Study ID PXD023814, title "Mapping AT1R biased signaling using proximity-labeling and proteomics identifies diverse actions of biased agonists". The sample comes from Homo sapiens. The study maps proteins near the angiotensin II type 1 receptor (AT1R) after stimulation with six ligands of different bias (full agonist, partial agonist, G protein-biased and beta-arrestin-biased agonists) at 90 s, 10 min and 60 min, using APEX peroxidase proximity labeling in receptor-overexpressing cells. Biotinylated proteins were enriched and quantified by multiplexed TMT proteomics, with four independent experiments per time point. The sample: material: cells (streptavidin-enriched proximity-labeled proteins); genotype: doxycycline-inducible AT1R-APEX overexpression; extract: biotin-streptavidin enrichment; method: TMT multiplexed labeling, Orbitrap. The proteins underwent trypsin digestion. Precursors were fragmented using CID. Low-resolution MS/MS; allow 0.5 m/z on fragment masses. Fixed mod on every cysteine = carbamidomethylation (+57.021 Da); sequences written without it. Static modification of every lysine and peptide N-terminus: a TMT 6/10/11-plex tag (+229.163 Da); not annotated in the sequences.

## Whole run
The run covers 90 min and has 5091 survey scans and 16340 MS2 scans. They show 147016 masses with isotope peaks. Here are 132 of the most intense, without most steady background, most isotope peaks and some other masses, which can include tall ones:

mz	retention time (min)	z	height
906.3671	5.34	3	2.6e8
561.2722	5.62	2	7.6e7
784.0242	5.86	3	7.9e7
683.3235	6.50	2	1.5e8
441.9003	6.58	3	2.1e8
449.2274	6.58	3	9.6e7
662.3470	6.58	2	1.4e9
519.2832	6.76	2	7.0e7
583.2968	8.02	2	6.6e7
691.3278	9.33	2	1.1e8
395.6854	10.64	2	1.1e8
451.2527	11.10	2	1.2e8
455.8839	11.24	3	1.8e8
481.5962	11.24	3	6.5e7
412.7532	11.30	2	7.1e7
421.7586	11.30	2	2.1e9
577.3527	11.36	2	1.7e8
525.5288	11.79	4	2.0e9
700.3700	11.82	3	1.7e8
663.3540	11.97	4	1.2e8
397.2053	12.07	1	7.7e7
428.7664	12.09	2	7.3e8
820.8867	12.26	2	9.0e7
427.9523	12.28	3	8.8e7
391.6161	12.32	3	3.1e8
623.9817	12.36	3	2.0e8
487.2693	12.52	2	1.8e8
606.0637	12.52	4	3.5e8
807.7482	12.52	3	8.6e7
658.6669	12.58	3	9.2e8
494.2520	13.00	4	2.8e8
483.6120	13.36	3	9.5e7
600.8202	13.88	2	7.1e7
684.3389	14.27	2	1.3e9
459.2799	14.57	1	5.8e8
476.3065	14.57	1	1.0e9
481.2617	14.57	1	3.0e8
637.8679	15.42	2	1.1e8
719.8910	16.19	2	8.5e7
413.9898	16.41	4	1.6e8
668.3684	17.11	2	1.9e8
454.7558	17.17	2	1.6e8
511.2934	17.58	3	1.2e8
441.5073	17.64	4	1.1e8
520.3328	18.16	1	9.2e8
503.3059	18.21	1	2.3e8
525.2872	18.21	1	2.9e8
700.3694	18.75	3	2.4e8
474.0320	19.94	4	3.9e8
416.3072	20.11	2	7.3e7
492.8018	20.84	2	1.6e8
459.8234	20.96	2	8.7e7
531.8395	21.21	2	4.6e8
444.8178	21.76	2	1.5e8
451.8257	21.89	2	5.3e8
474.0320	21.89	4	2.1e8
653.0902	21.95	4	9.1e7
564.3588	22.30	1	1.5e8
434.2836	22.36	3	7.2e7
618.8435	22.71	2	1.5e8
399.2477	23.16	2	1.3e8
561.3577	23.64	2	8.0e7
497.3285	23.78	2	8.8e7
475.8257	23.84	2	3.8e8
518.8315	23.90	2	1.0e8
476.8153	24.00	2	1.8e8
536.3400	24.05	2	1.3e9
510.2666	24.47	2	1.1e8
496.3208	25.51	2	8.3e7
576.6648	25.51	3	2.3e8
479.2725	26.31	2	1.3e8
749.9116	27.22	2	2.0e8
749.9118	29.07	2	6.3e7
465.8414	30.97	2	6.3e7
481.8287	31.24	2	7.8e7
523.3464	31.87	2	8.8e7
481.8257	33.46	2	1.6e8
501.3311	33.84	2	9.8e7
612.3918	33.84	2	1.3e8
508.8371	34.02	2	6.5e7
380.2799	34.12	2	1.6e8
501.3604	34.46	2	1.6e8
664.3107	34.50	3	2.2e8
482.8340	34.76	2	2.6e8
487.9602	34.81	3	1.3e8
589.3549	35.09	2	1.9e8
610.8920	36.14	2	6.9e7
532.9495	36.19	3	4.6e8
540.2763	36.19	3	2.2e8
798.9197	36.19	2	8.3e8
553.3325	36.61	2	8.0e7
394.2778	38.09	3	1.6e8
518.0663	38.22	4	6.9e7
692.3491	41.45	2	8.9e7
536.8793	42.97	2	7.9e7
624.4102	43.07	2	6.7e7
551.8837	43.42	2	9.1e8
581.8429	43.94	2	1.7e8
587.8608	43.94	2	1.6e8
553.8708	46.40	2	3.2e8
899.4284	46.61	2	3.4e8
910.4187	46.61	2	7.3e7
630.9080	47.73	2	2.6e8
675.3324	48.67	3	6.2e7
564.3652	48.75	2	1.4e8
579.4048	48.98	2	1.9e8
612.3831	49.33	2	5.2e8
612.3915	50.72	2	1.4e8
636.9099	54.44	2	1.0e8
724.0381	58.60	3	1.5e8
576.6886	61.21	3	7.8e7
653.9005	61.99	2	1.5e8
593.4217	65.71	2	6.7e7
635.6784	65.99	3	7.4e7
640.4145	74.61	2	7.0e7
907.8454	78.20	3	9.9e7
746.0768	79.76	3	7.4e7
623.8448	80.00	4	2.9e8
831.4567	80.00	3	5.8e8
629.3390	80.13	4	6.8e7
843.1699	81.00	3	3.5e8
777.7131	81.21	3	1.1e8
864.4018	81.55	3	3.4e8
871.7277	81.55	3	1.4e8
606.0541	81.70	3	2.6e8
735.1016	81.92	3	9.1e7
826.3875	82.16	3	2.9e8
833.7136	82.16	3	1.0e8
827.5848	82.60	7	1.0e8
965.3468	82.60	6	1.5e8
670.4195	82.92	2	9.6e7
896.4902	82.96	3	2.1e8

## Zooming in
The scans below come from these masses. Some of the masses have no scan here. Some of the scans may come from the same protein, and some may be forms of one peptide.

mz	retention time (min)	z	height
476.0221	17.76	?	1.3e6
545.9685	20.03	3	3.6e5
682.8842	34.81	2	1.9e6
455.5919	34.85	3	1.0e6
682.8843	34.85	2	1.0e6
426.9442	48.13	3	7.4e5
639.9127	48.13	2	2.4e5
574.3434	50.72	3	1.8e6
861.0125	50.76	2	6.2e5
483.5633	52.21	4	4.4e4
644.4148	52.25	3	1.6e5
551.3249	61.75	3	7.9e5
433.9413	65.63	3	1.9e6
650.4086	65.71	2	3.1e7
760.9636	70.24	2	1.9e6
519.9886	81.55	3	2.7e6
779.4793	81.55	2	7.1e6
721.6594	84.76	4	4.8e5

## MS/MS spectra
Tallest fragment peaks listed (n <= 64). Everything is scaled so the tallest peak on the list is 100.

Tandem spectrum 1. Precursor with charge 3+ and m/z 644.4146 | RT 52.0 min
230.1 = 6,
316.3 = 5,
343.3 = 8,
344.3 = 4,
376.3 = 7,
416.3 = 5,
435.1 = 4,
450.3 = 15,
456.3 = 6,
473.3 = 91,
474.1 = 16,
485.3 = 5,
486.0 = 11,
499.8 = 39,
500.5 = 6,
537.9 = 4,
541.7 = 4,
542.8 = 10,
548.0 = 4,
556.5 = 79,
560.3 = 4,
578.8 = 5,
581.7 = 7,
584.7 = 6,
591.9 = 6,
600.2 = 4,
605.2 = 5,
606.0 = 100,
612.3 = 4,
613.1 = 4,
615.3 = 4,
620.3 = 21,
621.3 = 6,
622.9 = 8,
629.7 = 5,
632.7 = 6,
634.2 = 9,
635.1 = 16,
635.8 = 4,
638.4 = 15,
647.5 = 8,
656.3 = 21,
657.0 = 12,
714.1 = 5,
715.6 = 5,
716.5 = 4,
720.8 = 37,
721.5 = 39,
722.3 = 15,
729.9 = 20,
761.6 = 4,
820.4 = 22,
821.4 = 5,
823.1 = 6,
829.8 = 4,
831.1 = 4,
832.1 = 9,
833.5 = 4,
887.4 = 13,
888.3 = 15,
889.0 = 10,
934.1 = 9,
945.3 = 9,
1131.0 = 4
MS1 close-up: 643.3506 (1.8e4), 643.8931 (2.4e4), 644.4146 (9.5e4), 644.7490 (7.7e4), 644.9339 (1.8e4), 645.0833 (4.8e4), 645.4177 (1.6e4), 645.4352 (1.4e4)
Ions assigned: 376.3 -> y1 +K; 473.3 -> y2 +P; 620.3 -> y3 +F; 721.5 -> y4 +T; 820.4 -> y5 +V; 560.3 -> y8^2+ +SVL; 715.6 -> b2 +KQ; 450.3 -> b4^2+ +PS; 499.8 -> b5^2+ +V; 556.5 -> b6^2+ +L; 606.0 -> b7^2+ +V; 656.3 -> b8^2+ +T; 729.9 -> b9^2+ +F; 456.3 -> y2-NH3; 720.8 -> b9-H2O^2+; 638.4 -> precursor-H2O^3+; 474.1 -> y2 13C; 621.3 -> y3 13C; 722.3 -> y4 13C; 821.4 -> y5 13C
Candidate: KQPSVLVTFPK [secure]

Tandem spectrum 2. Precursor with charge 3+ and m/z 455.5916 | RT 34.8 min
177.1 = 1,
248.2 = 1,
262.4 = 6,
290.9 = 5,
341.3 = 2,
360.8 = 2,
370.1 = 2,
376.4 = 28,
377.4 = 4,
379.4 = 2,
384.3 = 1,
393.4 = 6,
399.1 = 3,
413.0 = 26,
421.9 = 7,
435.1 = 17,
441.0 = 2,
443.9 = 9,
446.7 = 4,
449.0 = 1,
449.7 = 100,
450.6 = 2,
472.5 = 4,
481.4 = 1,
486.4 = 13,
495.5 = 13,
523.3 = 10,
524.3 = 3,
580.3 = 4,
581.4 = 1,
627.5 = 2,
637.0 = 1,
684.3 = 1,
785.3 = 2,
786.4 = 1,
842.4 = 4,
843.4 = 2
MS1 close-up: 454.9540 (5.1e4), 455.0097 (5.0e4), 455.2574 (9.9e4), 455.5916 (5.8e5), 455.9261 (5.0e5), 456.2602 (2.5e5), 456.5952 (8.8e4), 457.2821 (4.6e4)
Ions assigned: 376.4 -> y1 +K; 523.3 -> y2 +F; 262.4 -> y2^2+; 580.3 -> y3 +G; 684.3 -> b4; 785.3 -> b5 +T; 393.4 -> b5^2+; 842.4 -> b6 +G; 421.9 -> b6^2+; 495.5 -> b7^2+ +F; 413.0 -> b6-H2O^2+ or y6^2+; 486.4 -> b7-H2O^2+ or y7-NH3^2+; 449.7 -> precursor-H2O^3+; 377.4 -> y1 13C; 524.3 -> y2 13C; 581.4 -> y3 13C; 786.4 -> b5 13C; 843.4 -> b6 13C
Candidate: FYSGTGFK [secure]

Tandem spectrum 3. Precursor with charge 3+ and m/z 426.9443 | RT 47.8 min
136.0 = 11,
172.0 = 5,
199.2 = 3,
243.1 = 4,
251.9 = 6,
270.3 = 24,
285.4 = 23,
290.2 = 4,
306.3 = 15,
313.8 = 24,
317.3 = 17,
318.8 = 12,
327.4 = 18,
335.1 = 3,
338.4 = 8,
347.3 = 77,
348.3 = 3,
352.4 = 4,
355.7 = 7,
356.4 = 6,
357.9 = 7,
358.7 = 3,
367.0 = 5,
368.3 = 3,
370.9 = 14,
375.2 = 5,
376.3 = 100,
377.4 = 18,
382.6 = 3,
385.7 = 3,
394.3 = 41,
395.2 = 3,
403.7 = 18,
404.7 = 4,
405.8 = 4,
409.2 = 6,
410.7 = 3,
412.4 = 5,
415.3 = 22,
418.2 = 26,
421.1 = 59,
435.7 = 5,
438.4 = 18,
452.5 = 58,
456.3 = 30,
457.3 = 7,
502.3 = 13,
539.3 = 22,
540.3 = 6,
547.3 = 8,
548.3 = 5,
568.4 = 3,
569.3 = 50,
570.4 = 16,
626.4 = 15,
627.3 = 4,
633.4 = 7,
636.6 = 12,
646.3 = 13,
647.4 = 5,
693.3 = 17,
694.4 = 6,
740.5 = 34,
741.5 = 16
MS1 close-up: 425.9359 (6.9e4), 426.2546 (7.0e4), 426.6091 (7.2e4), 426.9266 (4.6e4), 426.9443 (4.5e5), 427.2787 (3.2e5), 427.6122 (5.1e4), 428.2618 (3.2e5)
Ions assigned: 376.3 -> y1 +K; 539.3 -> y2 +Y; 270.3 -> y2^2+; 327.4 -> y3^2+ +N; 355.7 -> y4^2+ +G; 456.3 -> b2 +LI; 569.3 -> b3 +L; 626.4 -> b4 +G; 313.8 -> b4^2+; 740.5 -> b5 +N; 370.9 -> b5^2+; 452.5 -> b6^2+ +Y; 421.1 -> precursor-H2O^3+; 136.0 -> immonium Y; 377.4 -> y1 13C; 457.3 -> b2 13C; 540.3 -> y2 13C; 570.4 -> b3 13C; 627.3 -> b4 13C; 741.5 -> b5 13C
Candidate: LILGNYK [secure]

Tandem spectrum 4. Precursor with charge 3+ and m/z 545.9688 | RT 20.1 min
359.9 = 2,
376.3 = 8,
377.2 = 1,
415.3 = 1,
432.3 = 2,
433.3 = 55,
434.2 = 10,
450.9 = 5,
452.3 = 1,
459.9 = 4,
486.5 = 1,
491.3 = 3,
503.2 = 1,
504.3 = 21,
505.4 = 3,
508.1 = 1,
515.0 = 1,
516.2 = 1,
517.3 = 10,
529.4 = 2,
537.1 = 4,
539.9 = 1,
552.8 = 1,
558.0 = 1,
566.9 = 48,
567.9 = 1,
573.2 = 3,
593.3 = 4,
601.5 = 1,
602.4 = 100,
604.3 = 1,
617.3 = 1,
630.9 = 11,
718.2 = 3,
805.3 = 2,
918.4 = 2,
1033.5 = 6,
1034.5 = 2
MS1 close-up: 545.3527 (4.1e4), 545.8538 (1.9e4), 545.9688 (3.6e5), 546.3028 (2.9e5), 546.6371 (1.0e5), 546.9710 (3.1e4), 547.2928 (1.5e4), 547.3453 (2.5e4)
Ions assigned: 376.3 -> y1 +K; 433.3 -> y2 +G; 504.3 -> y3 +A; 1033.5 -> b7; 517.3 -> b7^2+; 566.9 -> b8^2+ +V; 602.4 -> b9^2+ +A; 630.9 -> b10^2+ +G; 593.3 -> b9-H2O^2+; 377.2 -> y1 13C; 434.2 -> y2 13C; 505.4 -> y3 13C; 1034.5 -> b7 13C
Candidate: EEETSIDVAGK [secure]

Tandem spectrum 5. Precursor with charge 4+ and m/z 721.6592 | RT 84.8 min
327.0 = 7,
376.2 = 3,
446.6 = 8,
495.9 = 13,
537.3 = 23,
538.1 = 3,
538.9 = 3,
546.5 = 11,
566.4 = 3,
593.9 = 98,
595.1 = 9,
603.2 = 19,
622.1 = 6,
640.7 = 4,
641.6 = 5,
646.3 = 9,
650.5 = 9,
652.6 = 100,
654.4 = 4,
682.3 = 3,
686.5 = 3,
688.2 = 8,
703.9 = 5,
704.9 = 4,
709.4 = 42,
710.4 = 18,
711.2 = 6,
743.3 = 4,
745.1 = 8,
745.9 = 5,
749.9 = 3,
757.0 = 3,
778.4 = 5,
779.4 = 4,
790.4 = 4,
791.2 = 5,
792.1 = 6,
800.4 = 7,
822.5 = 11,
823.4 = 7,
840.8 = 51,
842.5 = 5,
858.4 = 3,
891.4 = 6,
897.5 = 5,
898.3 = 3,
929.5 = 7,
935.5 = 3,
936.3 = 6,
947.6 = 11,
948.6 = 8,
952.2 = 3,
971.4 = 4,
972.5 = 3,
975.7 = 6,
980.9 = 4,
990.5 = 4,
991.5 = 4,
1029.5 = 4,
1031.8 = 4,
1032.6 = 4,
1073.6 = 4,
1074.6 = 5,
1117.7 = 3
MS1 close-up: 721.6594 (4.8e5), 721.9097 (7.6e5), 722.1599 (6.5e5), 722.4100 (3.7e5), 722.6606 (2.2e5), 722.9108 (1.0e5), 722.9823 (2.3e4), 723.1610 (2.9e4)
Ions assigned: 652.6 -> y6; 709.4 -> y7 +G; 822.5 -> y8 +L; 935.5 -> y9 +L; 646.3 -> y12^2+ +CPV; 840.8 -> y15^2+ +VEC; 947.6 -> y17^2+ +TI; 778.4 -> b6; 891.4 -> b7 +L; 990.5 -> b8 +V; 495.9 -> b8^2+; 546.5 -> b9^2+ +T; 603.2 -> b10^2+ +I; 537.3 -> y5-H2O; 538.1 -> y5-H2O 13C; 710.4 -> y7 13C; 823.4 -> y8 13C
Candidate: FSSAVGLVTIVECCPVLLGPPLLGR [secure]

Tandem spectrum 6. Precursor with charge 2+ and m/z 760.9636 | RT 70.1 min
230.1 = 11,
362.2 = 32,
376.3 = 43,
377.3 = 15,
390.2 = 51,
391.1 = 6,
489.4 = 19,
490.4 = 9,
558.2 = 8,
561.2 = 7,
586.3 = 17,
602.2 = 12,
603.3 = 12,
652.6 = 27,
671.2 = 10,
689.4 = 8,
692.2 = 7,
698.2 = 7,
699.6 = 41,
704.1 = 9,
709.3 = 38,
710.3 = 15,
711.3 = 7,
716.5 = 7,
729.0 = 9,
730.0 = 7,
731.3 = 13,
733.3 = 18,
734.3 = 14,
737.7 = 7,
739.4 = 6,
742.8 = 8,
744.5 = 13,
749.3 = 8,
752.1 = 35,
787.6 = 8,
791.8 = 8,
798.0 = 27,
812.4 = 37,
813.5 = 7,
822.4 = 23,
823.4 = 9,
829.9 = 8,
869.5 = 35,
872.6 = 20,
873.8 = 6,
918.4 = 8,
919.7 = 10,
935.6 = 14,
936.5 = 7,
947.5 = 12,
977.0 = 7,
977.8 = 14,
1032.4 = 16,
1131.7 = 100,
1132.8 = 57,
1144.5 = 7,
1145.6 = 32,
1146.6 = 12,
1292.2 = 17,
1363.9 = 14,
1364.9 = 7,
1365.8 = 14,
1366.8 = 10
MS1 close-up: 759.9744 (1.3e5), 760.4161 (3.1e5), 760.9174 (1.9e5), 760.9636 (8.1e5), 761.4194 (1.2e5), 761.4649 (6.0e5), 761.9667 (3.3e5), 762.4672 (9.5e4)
Against scan 5, this peptide measures about 1362.70 Da lighter. Recurring here: that scan's y6, y7, y8 and y9.
Ions assigned: 652.6 -> y6; 709.3 -> y7 +G; 822.4 -> y8 +L; 935.6 -> y9 +L; 1131.7 -> y11 +PV; 390.2 -> b1 +C; 586.3 -> b3 +PV; 699.6 -> b4 +L; 812.4 -> b5 +L; 869.5 -> b6 +G; 918.4 -> y9-NH3; 362.2 -> a1; 558.2 -> a3; 752.1 -> precursor-H2O^2+; 391.1 -> b1 13C; 710.3 -> y7 13C; 813.5 -> b5 13C; 823.4 -> y8 13C; 936.5 -> y9 13C; 1132.8 -> y11 13C
Candidate: CPVLLGPPLLGR [favoured]

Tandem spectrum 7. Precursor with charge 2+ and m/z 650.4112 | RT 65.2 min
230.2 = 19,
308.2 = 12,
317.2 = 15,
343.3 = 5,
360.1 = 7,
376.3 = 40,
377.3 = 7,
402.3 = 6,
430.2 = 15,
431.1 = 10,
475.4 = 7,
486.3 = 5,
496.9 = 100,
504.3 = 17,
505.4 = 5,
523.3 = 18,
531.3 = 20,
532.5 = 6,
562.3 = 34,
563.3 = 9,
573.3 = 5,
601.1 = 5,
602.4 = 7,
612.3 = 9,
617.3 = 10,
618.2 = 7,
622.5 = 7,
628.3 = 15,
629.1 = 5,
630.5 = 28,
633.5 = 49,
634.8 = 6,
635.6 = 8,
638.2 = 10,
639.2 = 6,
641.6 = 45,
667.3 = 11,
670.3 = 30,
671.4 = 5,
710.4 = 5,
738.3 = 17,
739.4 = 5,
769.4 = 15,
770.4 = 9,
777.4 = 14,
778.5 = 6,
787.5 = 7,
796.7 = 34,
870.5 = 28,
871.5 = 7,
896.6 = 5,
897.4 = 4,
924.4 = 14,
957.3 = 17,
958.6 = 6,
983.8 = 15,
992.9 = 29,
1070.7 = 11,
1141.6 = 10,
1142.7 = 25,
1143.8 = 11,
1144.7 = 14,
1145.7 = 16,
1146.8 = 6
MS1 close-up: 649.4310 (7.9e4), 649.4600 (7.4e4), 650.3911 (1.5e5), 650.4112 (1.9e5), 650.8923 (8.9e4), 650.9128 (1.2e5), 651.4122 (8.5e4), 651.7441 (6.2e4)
Ions assigned: 376.3 -> y1 +K; 523.3 -> y2 +F; 670.3 -> y3 +F; 769.4 -> y4 +V; 870.5 -> y5 +T; 317.2 -> b1 +S; 430.2 -> b2 +I; 531.3 -> b3 +T; 630.5 -> b4 +V; 777.4 -> b5 +F; 924.4 -> b6 +F; 612.3 -> b4-H2O; 402.3 -> a2; 602.4 -> a4; 641.6 -> precursor-H2O^2+; 377.3 -> y1 13C; 532.5 -> b3 13C; 671.4 -> y3 13C; 770.4 -> y4 13C; 778.5 -> b5 13C; 871.5 -> y5 13C
Candidate: SITVFFK [probable]

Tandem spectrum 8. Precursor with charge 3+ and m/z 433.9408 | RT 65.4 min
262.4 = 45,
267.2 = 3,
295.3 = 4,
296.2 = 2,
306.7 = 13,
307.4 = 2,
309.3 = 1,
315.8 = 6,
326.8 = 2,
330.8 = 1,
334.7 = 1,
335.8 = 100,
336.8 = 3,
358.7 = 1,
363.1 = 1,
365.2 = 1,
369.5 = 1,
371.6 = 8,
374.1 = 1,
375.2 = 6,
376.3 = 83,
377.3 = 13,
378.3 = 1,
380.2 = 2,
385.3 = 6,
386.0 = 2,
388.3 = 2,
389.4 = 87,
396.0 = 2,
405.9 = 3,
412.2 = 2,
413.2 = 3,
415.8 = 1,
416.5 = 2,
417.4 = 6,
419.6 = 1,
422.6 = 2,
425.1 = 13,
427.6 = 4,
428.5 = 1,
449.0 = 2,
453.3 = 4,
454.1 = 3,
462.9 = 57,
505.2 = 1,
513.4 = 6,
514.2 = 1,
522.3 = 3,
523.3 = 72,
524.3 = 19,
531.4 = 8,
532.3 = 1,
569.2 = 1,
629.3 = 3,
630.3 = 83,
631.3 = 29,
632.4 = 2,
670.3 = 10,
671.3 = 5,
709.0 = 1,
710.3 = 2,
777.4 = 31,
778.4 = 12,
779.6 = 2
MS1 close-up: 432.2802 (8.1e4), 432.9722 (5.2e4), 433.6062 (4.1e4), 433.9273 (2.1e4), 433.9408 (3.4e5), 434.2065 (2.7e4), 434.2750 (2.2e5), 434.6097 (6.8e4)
The same neutral mass as scan 7, in a different charge state and at about the same time. Shared peaks include scan 7's b3, b4, b5, y1, y2 and y3.
Ions assigned: 376.3 -> y1 +K; 523.3 -> y2 +F; 262.4 -> y2^2+; 670.3 -> y3 +F; 335.8 -> y3^2+; 385.3 -> y4^2+ +V; 531.4 -> b3 +SIT; 630.3 -> b4 +V; 315.8 -> b4^2+; 777.4 -> b5 +F; 389.4 -> b5^2+; 462.9 -> b6^2+ +F; 513.4 -> b3-H2O; 306.7 -> b4-H2O^2+; 377.3 -> y1 13C; 514.2 -> b3-H2O 13C; 524.3 -> y2 13C; 532.3 -> b3 13C; 631.3 -> b4 13C; 671.3 -> y3 13C; 778.4 -> b5 13C
Candidate: SITVFFK [probable]

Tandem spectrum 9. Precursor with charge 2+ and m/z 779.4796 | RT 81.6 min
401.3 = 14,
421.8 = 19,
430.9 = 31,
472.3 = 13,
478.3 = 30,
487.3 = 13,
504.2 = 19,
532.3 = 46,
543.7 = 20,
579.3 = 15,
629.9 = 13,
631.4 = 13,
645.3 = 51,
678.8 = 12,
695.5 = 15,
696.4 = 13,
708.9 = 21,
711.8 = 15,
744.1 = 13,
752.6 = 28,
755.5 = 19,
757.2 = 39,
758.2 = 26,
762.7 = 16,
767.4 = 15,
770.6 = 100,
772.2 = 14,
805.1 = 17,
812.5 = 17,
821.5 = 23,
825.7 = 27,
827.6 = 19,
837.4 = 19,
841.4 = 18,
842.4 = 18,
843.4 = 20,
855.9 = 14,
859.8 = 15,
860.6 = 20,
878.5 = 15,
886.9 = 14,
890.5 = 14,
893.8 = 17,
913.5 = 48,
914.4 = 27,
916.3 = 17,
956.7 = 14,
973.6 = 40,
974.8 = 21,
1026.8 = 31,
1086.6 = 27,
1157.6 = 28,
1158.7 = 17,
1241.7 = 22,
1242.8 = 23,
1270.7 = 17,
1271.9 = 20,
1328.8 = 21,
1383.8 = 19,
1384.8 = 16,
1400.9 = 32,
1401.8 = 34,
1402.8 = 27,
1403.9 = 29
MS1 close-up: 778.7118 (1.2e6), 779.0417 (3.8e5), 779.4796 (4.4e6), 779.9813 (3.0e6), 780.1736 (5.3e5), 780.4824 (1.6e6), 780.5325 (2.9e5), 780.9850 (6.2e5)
Ions assigned: 401.3 -> y3 +IIR; 472.3 -> y4 +A; 913.5 -> y8; 1026.8 -> y9 +I; 1241.7 -> y11 +NT; 532.3 -> b3 +SNT; 645.3 -> b4 +I; 860.6 -> b6 +QS; 973.6 -> b7 +I; 1086.6 -> b8 +I; 1157.6 -> b9 +A; 1270.7 -> b10 +I; 1383.8 -> b11 +I; 842.4 -> b6-H2O; 843.4 -> b6-NH3; 504.2 -> a3; 770.6 -> precursor-H2O^2+; 914.4 -> y8 13C; 1158.7 -> b9 13C; 1384.8 -> b11 13C
Candidate: SNTIQSIIAIIR [secure]

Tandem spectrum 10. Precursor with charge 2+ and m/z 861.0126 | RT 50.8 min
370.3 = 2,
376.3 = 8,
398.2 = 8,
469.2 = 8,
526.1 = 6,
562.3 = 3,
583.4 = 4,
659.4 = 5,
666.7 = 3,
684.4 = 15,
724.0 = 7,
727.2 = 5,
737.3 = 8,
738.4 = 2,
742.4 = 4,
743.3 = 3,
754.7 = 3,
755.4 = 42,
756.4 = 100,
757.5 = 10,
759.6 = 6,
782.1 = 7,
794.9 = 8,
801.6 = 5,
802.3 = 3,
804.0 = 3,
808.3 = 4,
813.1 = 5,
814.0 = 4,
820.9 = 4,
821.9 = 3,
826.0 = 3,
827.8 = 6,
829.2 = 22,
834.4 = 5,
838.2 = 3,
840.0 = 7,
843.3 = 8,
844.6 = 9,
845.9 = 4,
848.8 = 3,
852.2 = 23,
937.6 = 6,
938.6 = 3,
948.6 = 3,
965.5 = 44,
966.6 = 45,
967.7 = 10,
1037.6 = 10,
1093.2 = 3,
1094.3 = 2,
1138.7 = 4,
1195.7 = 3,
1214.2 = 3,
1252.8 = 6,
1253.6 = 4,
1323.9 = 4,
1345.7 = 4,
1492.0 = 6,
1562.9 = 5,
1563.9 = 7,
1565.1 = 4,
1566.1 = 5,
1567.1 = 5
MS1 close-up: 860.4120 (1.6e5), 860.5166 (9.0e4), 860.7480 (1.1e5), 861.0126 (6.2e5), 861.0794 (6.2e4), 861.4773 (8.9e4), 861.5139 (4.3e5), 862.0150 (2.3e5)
Ions assigned: 376.3 -> y1 +K; 562.3 -> y2 +W; 659.4 -> y3 +P; 756.4 -> y4 +P; 966.6 -> y6 +PL; 1037.6 -> y7 +A; 1138.7 -> y8 +T; 1195.7 -> y9 +G; 1252.8 -> y10 +G; 1323.9 -> y11 +A; 398.2 -> b2 +PA; 469.2 -> b3 +A; 526.1 -> b4 +G; 583.4 -> b5 +G; 684.4 -> b6 +T; 755.4 -> b7 +A; 965.5 -> b9 +PL; 1345.7 -> b12 +PPW; 737.3 -> b7-H2O; 834.4 -> b8-H2O; 370.3 -> a2; 852.2 -> precursor-H2O^2+; 757.5 -> y4 13C; 967.7 -> y6 13C; 1253.6 -> y10 13C
Candidate: PAAGGTAPLPPWK [secure]

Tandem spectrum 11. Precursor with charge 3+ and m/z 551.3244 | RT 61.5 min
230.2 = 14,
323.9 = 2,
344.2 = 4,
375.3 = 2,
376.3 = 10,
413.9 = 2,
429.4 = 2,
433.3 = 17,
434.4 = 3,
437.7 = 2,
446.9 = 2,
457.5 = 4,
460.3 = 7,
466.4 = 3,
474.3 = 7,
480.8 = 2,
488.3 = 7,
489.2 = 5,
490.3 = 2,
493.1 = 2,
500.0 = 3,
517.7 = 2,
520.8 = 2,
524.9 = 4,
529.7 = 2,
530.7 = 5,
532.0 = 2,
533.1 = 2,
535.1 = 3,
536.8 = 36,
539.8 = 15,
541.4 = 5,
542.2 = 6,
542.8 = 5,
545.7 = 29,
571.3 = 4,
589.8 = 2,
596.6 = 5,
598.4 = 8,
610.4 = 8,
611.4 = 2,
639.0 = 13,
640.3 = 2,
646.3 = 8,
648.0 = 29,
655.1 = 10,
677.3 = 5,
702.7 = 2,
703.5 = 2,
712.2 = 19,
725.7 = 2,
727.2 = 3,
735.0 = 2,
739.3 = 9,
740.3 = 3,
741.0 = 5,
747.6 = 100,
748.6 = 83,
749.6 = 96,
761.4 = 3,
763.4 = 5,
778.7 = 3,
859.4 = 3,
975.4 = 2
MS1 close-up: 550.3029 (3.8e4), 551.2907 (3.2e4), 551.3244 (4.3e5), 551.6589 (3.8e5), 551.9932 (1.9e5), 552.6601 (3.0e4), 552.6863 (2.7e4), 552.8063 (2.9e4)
Ions assigned: none made
Candidate: unidentified

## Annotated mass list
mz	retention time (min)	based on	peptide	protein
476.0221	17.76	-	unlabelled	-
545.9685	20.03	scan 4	EEETSIDVAGK	SLC16A1
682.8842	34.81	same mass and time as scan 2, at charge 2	FYSGTGFK	ATP6V0A1
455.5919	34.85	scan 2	FYSGTGFK	ATP6V0A1
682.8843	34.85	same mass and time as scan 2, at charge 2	FYSGTGFK	ATP6V0A1
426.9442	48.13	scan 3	LILGNYK	ACSL4
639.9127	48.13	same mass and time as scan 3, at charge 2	LILGNYK	ACSL4
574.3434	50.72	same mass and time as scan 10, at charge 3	PAAGGTAPLPPWK	ZYX
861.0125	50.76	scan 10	PAAGGTAPLPPWK	ZYX
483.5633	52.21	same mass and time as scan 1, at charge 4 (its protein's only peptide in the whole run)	KQPSVLVTFPK	ANKRD17 (rests on one peptide)
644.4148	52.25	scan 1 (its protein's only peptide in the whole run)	KQPSVLVTFPK	ANKRD17 (rests on one peptide)
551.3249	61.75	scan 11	unlabelled	-
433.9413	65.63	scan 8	SITVFFK	SLC16A1
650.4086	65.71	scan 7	SITVFFK	SLC16A1
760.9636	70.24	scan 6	CPVLLGPPLLGR (uncertain)	SLC16A1, if the peptide is right
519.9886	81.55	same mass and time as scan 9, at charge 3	SNTIQSIIAIIR	GNAI3 (or a close relative)
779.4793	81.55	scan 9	SNTIQSIIAIIR	GNAI3 (or a close relative)
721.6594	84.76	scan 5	FSSAVGLVTIVECCPVLLGPPLLGR	SLC16A1

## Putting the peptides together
- Scans 4, 5, 7 and 8: 3 peptides of Monocarboxylate transporter 1 (SLC16A1, P53985). These scans cover residues 39-45, 387-411 and 463-473 of its 500 residues. Scan 6 may belong here too.